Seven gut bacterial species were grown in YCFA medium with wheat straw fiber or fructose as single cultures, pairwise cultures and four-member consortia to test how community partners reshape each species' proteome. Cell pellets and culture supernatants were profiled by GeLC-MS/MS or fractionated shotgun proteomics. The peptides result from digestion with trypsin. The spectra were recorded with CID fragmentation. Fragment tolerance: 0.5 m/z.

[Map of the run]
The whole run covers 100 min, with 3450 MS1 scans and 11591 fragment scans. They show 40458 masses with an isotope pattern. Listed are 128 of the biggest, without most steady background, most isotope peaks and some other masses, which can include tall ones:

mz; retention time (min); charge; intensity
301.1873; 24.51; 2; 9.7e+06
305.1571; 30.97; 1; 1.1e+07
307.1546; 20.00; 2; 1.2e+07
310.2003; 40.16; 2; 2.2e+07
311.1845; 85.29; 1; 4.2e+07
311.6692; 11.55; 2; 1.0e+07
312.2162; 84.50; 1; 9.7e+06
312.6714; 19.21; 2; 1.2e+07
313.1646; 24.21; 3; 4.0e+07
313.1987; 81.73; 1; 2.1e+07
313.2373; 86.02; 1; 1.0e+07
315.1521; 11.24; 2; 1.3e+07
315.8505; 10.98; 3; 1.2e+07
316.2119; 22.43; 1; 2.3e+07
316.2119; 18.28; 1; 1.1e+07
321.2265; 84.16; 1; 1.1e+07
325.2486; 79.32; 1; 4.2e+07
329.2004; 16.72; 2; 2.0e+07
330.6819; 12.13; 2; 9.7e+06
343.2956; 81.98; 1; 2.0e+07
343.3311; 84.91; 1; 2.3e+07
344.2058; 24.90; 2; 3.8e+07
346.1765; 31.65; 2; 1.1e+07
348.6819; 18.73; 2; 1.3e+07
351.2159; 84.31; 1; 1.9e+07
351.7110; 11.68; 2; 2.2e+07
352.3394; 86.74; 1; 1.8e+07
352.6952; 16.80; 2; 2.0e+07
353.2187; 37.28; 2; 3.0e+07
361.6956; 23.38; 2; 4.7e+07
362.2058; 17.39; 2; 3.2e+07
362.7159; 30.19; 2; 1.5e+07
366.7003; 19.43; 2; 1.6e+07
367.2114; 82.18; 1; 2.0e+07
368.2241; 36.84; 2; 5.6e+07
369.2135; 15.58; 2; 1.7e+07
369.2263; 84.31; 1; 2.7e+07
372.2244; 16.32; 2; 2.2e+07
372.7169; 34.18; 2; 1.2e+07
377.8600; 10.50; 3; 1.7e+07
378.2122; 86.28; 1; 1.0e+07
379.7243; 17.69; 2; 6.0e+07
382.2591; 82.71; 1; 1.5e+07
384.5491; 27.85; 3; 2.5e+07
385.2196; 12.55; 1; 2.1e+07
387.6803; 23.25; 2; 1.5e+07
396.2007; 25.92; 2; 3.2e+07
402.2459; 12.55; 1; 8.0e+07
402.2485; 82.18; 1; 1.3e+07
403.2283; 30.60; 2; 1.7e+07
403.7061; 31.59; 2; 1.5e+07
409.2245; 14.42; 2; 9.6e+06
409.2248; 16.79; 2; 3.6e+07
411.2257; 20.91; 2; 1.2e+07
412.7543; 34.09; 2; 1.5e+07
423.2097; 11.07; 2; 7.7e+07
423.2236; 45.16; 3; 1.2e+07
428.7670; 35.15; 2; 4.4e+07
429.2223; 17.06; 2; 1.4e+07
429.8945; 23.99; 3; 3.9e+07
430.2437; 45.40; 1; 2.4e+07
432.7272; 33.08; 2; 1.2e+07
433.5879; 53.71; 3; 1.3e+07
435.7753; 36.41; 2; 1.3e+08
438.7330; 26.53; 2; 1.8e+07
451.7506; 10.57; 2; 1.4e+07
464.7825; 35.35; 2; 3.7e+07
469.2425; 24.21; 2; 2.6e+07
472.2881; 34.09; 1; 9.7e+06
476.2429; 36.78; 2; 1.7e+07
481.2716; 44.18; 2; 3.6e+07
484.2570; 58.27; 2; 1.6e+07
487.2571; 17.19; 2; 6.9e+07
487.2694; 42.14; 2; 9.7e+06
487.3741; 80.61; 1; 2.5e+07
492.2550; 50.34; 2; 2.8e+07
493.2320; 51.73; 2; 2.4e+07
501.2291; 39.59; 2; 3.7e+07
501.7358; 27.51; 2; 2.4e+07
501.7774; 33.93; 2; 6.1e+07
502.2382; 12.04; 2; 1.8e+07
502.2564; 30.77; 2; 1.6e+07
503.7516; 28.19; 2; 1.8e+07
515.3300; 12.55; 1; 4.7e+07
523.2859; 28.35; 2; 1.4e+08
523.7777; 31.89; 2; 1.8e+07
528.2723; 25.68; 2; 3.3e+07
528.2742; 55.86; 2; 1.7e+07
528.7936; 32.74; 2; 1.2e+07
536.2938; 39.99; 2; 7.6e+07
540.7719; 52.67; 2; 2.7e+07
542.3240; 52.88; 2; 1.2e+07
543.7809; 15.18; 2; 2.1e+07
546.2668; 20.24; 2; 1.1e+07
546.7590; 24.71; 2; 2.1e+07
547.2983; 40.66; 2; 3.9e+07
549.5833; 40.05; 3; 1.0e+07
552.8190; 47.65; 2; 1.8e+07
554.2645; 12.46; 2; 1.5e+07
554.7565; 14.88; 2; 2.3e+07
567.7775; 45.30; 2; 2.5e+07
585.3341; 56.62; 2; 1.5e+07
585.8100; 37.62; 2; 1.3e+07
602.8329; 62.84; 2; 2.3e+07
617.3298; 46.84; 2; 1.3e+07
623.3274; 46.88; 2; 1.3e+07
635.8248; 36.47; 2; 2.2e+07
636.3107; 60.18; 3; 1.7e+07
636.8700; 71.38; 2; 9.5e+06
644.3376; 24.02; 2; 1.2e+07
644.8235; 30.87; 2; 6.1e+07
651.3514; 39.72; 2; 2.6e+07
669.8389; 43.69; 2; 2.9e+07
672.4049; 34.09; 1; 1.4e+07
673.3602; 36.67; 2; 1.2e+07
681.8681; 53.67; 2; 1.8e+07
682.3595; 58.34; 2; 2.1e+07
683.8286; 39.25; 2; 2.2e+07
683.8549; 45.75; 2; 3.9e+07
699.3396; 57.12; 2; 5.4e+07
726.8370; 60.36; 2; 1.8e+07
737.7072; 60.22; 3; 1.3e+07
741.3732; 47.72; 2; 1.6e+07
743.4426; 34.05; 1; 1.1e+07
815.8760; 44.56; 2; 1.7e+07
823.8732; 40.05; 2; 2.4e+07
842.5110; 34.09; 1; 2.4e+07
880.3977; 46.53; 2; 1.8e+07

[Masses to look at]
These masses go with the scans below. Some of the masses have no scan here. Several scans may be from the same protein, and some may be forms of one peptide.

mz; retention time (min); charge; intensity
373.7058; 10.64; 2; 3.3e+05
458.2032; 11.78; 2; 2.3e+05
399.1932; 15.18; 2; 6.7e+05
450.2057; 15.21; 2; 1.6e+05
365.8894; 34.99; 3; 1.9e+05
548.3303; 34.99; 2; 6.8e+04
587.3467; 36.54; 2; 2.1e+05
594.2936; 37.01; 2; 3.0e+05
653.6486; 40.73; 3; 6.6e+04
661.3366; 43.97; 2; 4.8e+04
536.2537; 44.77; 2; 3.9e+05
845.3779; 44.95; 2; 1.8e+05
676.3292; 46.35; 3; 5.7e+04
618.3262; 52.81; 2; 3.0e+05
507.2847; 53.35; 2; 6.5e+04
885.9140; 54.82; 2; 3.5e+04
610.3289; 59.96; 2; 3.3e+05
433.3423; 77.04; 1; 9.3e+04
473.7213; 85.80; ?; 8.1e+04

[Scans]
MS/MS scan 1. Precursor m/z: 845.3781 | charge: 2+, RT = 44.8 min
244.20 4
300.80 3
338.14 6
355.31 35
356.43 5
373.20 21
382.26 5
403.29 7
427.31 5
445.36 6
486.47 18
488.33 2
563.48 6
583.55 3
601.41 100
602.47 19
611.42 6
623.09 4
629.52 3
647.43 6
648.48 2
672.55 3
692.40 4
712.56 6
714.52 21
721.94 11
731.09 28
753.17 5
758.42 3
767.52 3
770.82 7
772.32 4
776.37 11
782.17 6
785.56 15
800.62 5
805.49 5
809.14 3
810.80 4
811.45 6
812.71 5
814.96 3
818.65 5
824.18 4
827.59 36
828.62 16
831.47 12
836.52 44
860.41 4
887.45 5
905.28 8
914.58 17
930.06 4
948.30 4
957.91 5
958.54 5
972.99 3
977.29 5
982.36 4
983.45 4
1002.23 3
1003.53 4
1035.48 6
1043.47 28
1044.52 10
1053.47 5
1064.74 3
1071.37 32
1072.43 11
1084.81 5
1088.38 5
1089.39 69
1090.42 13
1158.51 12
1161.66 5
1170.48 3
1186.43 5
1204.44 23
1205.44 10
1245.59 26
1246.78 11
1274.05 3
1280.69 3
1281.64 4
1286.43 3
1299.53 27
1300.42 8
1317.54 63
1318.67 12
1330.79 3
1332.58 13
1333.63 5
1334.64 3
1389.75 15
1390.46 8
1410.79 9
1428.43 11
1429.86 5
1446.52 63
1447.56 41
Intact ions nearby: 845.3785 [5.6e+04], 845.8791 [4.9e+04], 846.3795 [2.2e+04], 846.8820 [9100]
Assignment: GGDAGSSDEEAIDIEPK (0.99)
Source protein: Methionine--tRNA ligase (metG, A0A1M5ZXV0, Butyrivibrio fibrisolvens)
Annotated peaks:
244.20  y2
373.20  y3
445.36  b6
486.47  y4
601.41  y5
602.47  y5 isotope
714.52  y6
721.94  y14-H2O++
731.09  y14++
767.52  y7-H2O
776.37  b9
785.56  y7
836.52  precursor-H2O++
887.45  b10-H2O
905.28  b10
914.58  y8
1043.47  y9
1044.52  y9 isotope
1071.37  b12-H2O
1072.43  b12-H2O isotope
1089.39  b12
1090.42  b12 isotope
1158.51  y10
1186.43  b13-H2O
1204.44  b13
1205.44  b13 isotope
1245.59  y11
1246.78  y11 isotope
1299.53  b14-H2O
1300.42  b14-H2O isotope
1317.54  b14
1318.67  b14 isotope
1332.58  y12
1333.63  y12 isotope
1389.75  y13
1428.43  b15-H2O
1446.52  b15
1447.56  b15 isotope

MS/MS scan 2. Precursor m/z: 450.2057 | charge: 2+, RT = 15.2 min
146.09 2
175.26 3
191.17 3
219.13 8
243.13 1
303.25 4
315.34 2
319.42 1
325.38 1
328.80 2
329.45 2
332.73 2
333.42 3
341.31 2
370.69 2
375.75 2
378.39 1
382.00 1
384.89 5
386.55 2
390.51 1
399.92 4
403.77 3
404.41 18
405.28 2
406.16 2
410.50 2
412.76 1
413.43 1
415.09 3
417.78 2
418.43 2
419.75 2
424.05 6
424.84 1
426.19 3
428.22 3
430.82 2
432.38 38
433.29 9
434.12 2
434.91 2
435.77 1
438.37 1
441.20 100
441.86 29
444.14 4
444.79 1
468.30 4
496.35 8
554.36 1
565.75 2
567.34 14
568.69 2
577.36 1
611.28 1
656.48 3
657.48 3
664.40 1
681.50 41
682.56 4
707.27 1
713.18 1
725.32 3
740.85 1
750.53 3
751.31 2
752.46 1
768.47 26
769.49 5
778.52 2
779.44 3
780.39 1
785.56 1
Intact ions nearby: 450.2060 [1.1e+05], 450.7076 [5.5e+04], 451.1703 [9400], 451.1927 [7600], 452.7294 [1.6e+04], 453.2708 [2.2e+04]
Assignment: MSNYTQR (0.99)
Source protein: Methionine--tRNA ligase (metG, A0A1M5ZXV0, Butyrivibrio fibrisolvens)
Annotated peaks:
175.26  y1
191.17  a2
219.13  b2
303.25  y2
315.34  b3-H2O
333.42  b3
384.89  y6++
404.41  y3
405.28  y3 isotope
441.20  precursor-H2O++
468.30  a4
496.35  b4
567.34  y4
681.50  y5
682.56  y5 isotope
725.32  b6
750.53  y6-H2O
768.47  y6
769.49  y6 isotope

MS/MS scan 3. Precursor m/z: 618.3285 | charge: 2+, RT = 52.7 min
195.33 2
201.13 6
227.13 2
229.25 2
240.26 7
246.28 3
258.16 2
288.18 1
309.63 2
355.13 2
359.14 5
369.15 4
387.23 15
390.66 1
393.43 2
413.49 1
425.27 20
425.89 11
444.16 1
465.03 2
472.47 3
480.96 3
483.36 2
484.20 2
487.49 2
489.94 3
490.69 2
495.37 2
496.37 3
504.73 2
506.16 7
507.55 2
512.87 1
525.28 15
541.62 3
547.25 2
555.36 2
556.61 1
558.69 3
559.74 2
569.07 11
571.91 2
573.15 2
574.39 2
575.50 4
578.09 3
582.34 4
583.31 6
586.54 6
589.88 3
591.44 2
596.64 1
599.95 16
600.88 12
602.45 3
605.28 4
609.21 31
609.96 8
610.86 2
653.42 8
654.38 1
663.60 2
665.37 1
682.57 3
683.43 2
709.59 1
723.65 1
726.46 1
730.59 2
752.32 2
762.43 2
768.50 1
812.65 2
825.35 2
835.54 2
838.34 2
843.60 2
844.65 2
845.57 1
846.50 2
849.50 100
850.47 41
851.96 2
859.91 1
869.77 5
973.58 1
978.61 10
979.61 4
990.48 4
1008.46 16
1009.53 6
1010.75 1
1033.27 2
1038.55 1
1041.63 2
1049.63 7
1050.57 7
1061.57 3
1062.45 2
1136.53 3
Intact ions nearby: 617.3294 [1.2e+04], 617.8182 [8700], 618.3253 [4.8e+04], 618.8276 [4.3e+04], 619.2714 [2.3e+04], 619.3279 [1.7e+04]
Assignment: VSAEPVM(ox)LFAR (0.99)
Source protein: Methionine--tRNA ligase (metG, A0A1M5ZXV0, Butyrivibrio fibrisolvens)
Annotated peaks:
240.26  b3-H2O
246.28  y2
258.16  b3
359.14  a4
369.15  b4-H2O
387.23  b4
425.27  y7++
489.94  y8++
525.28  y9++
569.07  y10++
583.31  b6
609.21  precursor-H2O++
653.42  y5
654.38  y5 isotope
843.60  b8
849.50  y7
850.47  y7 isotope
978.61  y8
979.61  y8 isotope
990.48  b9
1049.63  y9
1061.57  b10
1062.45  b10 isotope
1136.53  y10

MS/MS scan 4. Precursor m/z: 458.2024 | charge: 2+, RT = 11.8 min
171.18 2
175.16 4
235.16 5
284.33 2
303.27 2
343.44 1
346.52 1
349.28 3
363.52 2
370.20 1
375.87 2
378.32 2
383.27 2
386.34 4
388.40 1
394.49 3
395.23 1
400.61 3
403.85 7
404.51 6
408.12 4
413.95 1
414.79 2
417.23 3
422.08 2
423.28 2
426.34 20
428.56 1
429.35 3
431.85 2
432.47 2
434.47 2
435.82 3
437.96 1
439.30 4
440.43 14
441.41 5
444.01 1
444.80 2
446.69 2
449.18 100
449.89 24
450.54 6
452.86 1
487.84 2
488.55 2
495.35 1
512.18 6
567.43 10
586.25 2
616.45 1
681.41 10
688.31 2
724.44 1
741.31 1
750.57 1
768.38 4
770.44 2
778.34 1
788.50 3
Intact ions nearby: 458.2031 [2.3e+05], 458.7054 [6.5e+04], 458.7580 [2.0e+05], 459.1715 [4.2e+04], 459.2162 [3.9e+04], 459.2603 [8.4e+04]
Against scan 2, this peptide measures about 15.99 Da heavier. Recurring here: scan 2's y1, y4, y5 and y6. Moved by the same mass: scan 2's b2 to 235.16, b3 to 349.28, b4 to 512.18.
Assignment: M(ox)SNYTQR (0.98)
Source protein: Methionine--tRNA ligase (metG, A0A1M5ZXV0, Butyrivibrio fibrisolvens)
Annotated peaks:
175.16  y1
235.16  b2
349.28  b3
386.34  y3-H2O
449.18  precursor-H2O++
512.18  b4
567.43  y4
681.41  y5
768.38  y6

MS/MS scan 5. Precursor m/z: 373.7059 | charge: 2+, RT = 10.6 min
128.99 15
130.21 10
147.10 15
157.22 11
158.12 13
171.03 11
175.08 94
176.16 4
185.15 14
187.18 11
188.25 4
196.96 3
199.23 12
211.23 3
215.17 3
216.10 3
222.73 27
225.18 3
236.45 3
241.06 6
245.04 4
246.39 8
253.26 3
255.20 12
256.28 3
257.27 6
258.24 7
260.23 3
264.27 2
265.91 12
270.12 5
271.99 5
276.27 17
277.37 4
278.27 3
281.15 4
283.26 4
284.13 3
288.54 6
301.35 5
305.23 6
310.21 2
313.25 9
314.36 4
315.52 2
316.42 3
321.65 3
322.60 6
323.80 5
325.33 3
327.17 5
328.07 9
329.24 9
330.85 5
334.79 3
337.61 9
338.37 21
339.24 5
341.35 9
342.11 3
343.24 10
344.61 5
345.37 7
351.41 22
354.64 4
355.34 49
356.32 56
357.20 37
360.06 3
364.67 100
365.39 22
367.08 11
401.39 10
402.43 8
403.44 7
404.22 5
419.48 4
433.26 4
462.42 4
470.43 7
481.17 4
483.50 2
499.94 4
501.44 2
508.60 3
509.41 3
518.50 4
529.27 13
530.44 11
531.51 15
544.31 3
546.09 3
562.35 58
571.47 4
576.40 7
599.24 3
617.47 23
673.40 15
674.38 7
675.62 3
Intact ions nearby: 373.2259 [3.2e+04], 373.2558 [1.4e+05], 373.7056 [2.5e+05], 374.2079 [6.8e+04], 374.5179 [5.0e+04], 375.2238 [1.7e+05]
Assignment: unknown

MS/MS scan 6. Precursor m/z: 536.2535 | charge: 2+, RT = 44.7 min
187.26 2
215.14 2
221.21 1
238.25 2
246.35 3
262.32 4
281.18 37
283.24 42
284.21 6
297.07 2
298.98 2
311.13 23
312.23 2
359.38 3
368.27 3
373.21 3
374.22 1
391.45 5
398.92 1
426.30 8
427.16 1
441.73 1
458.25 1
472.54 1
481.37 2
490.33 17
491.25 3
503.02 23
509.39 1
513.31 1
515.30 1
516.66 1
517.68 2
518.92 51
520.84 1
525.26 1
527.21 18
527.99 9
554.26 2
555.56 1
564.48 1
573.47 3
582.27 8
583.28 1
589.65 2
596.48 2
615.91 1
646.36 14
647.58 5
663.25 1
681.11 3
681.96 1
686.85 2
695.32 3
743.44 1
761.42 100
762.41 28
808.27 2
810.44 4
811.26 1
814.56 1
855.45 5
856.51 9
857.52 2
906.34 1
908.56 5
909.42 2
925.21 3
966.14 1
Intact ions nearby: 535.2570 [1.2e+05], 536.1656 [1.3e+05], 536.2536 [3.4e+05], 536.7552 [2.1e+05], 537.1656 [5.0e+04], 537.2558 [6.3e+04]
Assignment: YFDGVVEDK (0.99)
Source protein: Methionine--tRNA ligase (metG, A0A1M5ZXV0, Butyrivibrio fibrisolvens)
Annotated peaks:
262.32  y2
283.24  a2
311.13  b2
373.21  y3-H2O
391.45  y3
426.30  b3
427.16  b3 isotope
490.33  y4
491.25  y4 isotope
527.21  precursor-H2O++
582.27  b5
583.28  b5 isotope
646.36  y6
761.42  y7
762.41  y7 isotope
810.44  b7
811.26  b7 isotope
908.56  y8
909.42  y8 isotope

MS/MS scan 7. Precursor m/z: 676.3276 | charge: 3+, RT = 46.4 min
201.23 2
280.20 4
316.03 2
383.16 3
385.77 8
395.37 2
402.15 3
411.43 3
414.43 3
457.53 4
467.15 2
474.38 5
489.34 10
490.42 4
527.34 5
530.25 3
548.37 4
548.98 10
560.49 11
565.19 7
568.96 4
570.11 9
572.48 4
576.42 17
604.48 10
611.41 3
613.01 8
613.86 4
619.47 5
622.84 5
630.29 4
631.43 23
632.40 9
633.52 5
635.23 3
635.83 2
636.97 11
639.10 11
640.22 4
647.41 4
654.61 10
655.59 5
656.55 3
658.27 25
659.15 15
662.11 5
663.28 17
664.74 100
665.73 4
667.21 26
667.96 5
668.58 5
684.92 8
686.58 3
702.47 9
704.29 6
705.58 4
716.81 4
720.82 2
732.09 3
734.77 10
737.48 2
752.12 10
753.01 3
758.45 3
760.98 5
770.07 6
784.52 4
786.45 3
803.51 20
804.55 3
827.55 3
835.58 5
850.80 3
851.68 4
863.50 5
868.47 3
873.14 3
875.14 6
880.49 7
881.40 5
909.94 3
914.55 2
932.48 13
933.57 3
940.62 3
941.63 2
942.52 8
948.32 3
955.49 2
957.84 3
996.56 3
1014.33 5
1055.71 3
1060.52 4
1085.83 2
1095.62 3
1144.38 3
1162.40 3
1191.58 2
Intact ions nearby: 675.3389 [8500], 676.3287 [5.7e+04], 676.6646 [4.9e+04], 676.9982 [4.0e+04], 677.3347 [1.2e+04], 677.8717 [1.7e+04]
Assignment: QKAEFFESQETAAANLDK (0.99)
Source protein: Methionine--tRNA ligase (metG, A0A1M5ZXV0, Butyrivibrio fibrisolvens)
Annotated peaks:
489.34  y4
490.42  y4 isotope
548.37  b9++
560.49  y5
576.42  a5
604.48  b5
631.43  y6
632.40  y6 isotope
639.10  y12++
654.61  b11-H2O++
663.28  b11++
702.47  y7
734.77  b13++
803.51  y8
804.55  y8 isotope
863.50  b7-NH3
880.49  b7
881.40  b7 isotope
1060.52  y10
1095.62  b9

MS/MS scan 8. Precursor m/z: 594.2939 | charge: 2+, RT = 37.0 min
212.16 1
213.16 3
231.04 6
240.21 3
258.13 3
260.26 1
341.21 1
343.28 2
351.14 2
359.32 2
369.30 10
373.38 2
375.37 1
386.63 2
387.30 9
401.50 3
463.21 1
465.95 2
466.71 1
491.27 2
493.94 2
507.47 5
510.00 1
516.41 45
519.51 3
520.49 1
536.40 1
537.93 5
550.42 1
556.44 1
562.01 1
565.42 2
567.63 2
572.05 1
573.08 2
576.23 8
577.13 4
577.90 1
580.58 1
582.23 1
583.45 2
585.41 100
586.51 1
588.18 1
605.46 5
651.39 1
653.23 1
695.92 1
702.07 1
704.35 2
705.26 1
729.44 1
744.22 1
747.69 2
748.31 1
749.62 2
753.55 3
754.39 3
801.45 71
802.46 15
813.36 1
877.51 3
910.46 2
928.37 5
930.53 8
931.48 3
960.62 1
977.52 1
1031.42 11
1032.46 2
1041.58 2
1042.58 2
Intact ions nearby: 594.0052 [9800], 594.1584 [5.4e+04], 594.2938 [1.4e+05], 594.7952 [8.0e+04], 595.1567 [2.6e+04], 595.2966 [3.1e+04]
Assignment: GVTEPVDDDLK (0.99)
Source protein: Methionine--tRNA ligase (metG, A0A1M5ZXV0, Butyrivibrio fibrisolvens)
Annotated peaks:
240.21  b3-H2O
258.13  b3
359.32  a4
369.30  b4-H2O
387.30  b4
401.50  y7++
516.41  y9++
583.45  b6
585.41  precursor-H2O++
605.46  y5
801.45  y7
802.46  y7 isotope
928.37  b9
930.53  y8
931.48  y8 isotope
1031.42  y9
1032.46  y9 isotope

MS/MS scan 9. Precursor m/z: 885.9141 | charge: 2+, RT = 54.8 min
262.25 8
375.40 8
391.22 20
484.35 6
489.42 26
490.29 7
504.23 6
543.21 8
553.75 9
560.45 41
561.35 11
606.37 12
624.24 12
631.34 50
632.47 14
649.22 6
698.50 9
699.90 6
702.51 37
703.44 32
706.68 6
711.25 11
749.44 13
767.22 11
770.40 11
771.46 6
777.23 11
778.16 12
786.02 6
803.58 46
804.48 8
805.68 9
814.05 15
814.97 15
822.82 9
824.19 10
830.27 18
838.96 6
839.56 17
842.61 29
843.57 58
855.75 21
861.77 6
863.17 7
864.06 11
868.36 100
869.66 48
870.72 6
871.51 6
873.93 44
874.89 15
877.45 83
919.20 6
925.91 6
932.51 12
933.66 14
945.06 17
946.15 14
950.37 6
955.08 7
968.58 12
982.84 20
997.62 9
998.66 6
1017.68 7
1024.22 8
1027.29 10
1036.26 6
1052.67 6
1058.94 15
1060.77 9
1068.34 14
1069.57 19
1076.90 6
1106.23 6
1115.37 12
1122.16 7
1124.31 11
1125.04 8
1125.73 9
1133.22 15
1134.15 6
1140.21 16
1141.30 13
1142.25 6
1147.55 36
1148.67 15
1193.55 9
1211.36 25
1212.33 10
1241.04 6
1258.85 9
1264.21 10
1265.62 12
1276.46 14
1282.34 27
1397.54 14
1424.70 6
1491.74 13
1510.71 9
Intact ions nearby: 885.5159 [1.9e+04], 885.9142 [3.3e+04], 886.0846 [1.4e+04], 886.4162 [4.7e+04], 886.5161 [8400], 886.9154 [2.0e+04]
Against scan 7, the neutral mass is about 256.15 Da lighter. The peaks in common include that scan's y4, y5, y6, y7, y8 and y10. Moved by the same mass: scan 7's b7 to 624.24 (b5 here), b9 to 839.56 (b7 here).
Assignment: AEFFESQETAAANLDK (0.99)
Source protein: Methionine--tRNA ligase (metG, A0A1M5ZXV0, Butyrivibrio fibrisolvens)
Annotated peaks:
262.25  y2
375.40  y3
489.42  y4
490.29  y4 isotope
560.45  y5
561.35  y5 isotope
606.37  b5-H2O
624.24  b5
631.34  y6
632.47  y6 isotope
702.51  y7
711.25  b6
786.02  y14++
803.58  y8
804.48  y8 isotope
839.56  b7
932.51  y9
950.37  b8-H2O
968.58  b8
1052.67  b9-NH3
1060.77  y10
1069.57  b9
1147.55  y11
1148.67  y11 isotope
1193.55  b11-H2O
1265.62  b12-NH3
1491.74  b14-H2O

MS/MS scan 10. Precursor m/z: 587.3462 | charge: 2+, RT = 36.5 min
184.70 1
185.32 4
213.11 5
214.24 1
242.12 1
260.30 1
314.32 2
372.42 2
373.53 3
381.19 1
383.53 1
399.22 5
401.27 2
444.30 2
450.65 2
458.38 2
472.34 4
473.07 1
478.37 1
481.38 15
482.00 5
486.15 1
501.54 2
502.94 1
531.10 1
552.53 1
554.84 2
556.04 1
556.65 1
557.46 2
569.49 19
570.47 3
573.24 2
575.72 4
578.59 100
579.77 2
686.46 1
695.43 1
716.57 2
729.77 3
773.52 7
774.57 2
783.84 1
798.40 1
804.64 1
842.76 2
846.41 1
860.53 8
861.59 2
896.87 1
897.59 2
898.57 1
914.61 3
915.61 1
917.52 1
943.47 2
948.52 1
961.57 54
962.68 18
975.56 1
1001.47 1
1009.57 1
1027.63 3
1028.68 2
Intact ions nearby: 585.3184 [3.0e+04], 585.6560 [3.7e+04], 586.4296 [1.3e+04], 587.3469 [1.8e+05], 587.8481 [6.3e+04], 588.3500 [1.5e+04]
Assignment: LVTSGNTGAILK (0.99)
Source protein: Dihydroxy-acid dehydratase (ilvD, A0A1M5PMW5, Butyrivibrio fibrisolvens)
Annotated peaks:
185.32  a2
213.11  b2
314.32  b3
458.38  b5
472.34  y10-H2O++
481.38  y10++
578.59  precursor-H2O++
860.53  y9
861.59  y9 isotope
914.61  b10
915.61  b10 isotope
961.57  y10
962.68  y10 isotope
1027.63  b11
1028.68  b11 isotope

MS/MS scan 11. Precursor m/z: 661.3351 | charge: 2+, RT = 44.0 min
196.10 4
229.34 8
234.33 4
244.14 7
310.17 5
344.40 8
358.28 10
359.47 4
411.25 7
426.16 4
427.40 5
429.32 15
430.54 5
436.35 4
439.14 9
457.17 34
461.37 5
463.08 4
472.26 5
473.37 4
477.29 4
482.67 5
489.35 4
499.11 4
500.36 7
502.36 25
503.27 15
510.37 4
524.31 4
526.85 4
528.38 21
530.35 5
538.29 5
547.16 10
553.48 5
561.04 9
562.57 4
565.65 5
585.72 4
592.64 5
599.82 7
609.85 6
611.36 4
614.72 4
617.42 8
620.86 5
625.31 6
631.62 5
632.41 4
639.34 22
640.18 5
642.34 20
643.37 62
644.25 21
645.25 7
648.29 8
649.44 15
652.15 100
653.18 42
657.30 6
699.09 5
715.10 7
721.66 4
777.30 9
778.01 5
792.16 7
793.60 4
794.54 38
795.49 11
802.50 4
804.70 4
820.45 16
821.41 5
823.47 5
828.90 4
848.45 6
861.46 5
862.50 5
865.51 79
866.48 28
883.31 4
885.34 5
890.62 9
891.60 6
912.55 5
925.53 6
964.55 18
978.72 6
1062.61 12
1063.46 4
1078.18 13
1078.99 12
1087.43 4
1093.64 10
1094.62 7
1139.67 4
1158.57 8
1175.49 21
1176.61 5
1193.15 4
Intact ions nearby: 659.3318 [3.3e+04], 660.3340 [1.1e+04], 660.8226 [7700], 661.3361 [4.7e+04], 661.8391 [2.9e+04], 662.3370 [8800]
Assignment: IDEVAEYNQLK (0.99)
Source protein: Cystathionine beta-lyase family protein involved in aluminum resistance (SAMN02745229_01078, A0A1M5WMY5, Butyrivibrio fibrisolvens)
Annotated peaks:
229.34  b2
358.28  b3
359.47  b3 isotope
429.32  a4
457.17  b4
500.36  a5
502.36  y4
510.37  b5-H2O
528.38  b5
639.34  b6-H2O
640.18  b6-H2O isotope
652.15  precursor-H2O++
657.30  b6
794.54  y6
795.49  y6 isotope
802.50  b7-H2O
820.45  b7
821.41  b7 isotope
848.45  y7-NH3
865.51  y7
866.48  y7 isotope
964.55  y8
1062.61  b9
1063.46  b9 isotope
1093.64  y9
1094.62  y9 isotope
1158.57  b10-NH3
1175.49  b10
1176.61  b10 isotope

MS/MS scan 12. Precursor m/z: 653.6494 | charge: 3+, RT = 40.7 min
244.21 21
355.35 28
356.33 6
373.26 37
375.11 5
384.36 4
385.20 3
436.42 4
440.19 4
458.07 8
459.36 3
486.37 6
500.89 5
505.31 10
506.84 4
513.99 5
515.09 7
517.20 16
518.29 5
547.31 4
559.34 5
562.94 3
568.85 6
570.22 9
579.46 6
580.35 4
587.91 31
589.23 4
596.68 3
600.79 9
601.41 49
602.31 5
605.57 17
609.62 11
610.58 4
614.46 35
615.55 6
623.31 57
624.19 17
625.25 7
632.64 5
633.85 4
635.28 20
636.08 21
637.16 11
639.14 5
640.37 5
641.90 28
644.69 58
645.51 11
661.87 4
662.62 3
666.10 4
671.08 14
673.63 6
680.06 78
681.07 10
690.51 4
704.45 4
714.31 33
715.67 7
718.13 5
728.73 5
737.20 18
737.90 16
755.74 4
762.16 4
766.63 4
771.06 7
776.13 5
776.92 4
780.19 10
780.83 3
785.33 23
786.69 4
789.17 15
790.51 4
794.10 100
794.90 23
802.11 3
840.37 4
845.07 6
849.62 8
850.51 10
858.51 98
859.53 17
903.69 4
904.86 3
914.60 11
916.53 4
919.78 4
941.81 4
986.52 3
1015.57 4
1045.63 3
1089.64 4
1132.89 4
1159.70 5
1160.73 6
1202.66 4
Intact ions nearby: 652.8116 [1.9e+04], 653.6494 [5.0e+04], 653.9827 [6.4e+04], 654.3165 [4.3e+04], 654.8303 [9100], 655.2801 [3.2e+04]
Compared with scan 1, this peptide measures about 269.18 Da heavier. Shared peaks include that scan's y2, y3, y4, y5, y7 and y8.
Assignment: LRGGDAGSSDEEAIDIEPK (0.99)
Source protein: Methionine--tRNA ligase (metG, A0A1M5ZXV0, Butyrivibrio fibrisolvens)
Annotated peaks:
244.21  y2
373.26  y3
384.36  b4
486.37  y4
570.22  b6
587.91  b12++
601.41  y5
602.31  y5 isotope
614.46  b13-H2O++ or y11-H2O++
623.31  y11++ or b13++
671.08  b14-H2O++
680.06  b14++
714.31  y6 or b8
737.20  b15++
785.33  y7
794.10  b16++
849.62  b17-H2O++
858.51  b17++
914.60  y8
916.53  b10

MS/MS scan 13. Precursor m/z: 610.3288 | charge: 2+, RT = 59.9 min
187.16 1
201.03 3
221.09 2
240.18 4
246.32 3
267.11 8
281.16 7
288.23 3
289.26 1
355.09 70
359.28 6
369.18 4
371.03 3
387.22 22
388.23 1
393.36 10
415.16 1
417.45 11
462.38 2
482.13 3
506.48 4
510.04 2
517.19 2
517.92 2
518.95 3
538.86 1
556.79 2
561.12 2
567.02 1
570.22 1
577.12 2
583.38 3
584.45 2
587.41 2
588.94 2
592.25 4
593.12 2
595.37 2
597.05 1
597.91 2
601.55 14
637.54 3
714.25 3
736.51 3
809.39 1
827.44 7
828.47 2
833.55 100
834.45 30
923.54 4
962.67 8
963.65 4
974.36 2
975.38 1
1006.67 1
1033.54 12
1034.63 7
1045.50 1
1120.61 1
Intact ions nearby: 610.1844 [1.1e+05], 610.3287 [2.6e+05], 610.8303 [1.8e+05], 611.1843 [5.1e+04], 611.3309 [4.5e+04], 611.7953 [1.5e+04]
Compared with scan 3, the neutral mass is about 16.00 Da lighter. Recurring here: that scan's b4, b6 and y2. Shifted by that mass, divided by the ion's charge: scan 3's b8 to 827.44, y5 to 637.54, y7 to 833.55, y7++ to 417.45, y8 to 962.67.
Assignment: VSAEPVMLFAR (0.99)
Source protein: Methionine--tRNA ligase (metG, A0A1M5ZXV0, Butyrivibrio fibrisolvens)
Annotated peaks:
240.18  b3-H2O
246.32  y2
359.28  a4
387.22  b4
388.23  b4 isotope
393.36  y3
417.45  y7++
482.13  y8++
506.48  y4
561.12  y10++
583.38  b6
601.55  precursor-H2O++
637.54  y5
736.51  y6
827.44  b8
828.47  b8 isotope
833.55  y7
834.45  y7 isotope
962.67  y8
963.65  y8 isotope
1033.54  y9
1034.63  y9 isotope

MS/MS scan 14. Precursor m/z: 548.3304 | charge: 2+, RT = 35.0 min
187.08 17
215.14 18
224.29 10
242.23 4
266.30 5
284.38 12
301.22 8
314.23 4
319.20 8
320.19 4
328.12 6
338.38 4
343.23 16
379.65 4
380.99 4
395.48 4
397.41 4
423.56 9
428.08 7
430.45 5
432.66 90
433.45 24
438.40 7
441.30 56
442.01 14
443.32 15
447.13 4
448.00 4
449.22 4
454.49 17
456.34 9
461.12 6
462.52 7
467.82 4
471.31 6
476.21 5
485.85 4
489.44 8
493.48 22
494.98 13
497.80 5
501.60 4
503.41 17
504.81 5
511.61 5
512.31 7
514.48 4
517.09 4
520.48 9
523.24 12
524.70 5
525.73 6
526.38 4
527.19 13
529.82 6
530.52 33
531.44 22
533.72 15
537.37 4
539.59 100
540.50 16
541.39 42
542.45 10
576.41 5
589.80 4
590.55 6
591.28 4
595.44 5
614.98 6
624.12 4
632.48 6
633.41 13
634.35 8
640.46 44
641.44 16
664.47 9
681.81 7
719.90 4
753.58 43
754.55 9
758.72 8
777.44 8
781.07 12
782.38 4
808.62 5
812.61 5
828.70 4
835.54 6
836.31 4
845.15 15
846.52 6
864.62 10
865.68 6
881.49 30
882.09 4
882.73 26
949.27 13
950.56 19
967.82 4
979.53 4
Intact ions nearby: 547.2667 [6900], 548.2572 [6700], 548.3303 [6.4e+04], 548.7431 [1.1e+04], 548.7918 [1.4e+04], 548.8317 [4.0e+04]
Assignment: TLQIVSGIHK (0.99)
Source protein: Methionine--tRNA ligase (metG, A0A1M5ZXV0, Butyrivibrio fibrisolvens)
Annotated peaks:
215.14  b2
284.38  y2
343.23  b3
397.41  y3
438.40  b4-H2O
441.30  y8++
454.49  y4
456.34  b4
537.37  b5-H2O
539.59  precursor-H2O++
541.39  y5
542.45  y5 isotope
640.46  y6
641.44  y6 isotope
753.58  y7
754.55  y7 isotope
812.61  b8
881.49  y8

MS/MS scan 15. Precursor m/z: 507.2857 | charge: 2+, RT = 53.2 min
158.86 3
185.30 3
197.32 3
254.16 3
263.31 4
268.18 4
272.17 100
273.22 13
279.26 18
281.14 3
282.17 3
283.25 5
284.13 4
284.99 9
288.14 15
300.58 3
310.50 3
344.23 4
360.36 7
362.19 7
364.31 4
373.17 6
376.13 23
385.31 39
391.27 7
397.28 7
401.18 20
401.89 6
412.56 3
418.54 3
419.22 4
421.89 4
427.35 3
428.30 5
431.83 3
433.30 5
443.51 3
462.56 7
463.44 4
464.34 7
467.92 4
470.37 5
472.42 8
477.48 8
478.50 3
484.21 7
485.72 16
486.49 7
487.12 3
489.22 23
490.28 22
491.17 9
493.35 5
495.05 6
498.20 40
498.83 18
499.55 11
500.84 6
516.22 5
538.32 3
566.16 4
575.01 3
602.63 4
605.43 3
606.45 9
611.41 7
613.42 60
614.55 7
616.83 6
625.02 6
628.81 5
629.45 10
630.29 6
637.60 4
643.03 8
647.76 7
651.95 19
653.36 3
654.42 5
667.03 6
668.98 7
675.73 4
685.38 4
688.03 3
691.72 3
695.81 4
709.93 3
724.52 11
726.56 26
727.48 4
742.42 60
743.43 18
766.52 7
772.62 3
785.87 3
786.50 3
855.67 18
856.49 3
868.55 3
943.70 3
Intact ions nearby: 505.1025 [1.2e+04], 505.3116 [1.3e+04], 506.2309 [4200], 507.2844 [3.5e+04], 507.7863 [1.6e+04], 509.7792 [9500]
Assignment: TGLEEVLPR (0.75); another sequence or form (0.25)
Source protein: ABC transporter ATP-binding protein (CGS50_002195, A0A2J4JRH5, Faecalibacterium prausnitzii), if the peptide is right
Annotated peaks:
272.17  y2 or b3
385.31  y3
401.18  b4
498.20  precursor-H2O++
611.41  b6-H2O
613.42  y5
614.55  y5 isotope
629.45  b6
742.42  y6
743.43  y6 isotope
855.67  y7
856.49  y7 isotope

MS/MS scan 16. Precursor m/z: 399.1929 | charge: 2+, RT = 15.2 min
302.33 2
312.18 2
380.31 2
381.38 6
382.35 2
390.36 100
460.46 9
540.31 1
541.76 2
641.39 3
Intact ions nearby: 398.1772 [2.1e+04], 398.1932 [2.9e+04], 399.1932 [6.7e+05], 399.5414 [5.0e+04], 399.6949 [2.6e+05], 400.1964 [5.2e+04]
Assignment: VGTSYDR (0.90)
Source protein: Methionine--tRNA ligase (metG, A0A1M5ZXV0, Butyrivibrio fibrisolvens)
Annotated peaks:
390.36  precursor-H2O++
641.39  y5

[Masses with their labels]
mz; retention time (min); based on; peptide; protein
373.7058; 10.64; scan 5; unlabelled; -
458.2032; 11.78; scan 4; M(ox)SNYTQR; metG
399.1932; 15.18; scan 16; VGTSYDR; metG
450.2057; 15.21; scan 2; MSNYTQR; metG
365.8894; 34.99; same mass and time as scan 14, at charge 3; TLQIVSGIHK; metG
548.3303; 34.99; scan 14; TLQIVSGIHK; metG
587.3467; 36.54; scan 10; LVTSGNTGAILK; ilvD
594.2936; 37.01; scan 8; GVTEPVDDDLK; metG
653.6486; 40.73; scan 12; LRGGDAGSSDEEAIDIEPK; metG
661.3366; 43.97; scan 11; IDEVAEYNQLK; Cystathionine beta-lyase family protein involved in aluminum resistance (A0A1M5WMY5)
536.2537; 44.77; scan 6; YFDGVVEDK; metG
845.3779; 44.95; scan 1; GGDAGSSDEEAIDIEPK; metG
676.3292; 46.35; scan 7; QKAEFFESQETAAANLDK; metG
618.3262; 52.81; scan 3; VSAEPVM(ox)LFAR; metG
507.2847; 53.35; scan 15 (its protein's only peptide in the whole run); TGLEEVLPR (uncertain); ABC transporter ATP-binding protein (A0A2J4JRH5), if the peptide is right (rests on one peptide)
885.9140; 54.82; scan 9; AEFFESQETAAANLDK; metG
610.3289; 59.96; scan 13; VSAEPVMLFAR; metG
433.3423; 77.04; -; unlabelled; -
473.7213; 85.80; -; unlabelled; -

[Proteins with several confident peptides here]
- Scans 1, 2, 3, 4, 6, 7, 8, 9, 12, 13, 14 and 16: 10 peptides of Methionine--tRNA ligase (metG, A0A1M5ZXV0, Butyrivibrio fibrisolvens). These scans cover residues 88-94, 166-172, 372-391, 501-511, 528-545, 562-580 and 621-630 of its 688 residues.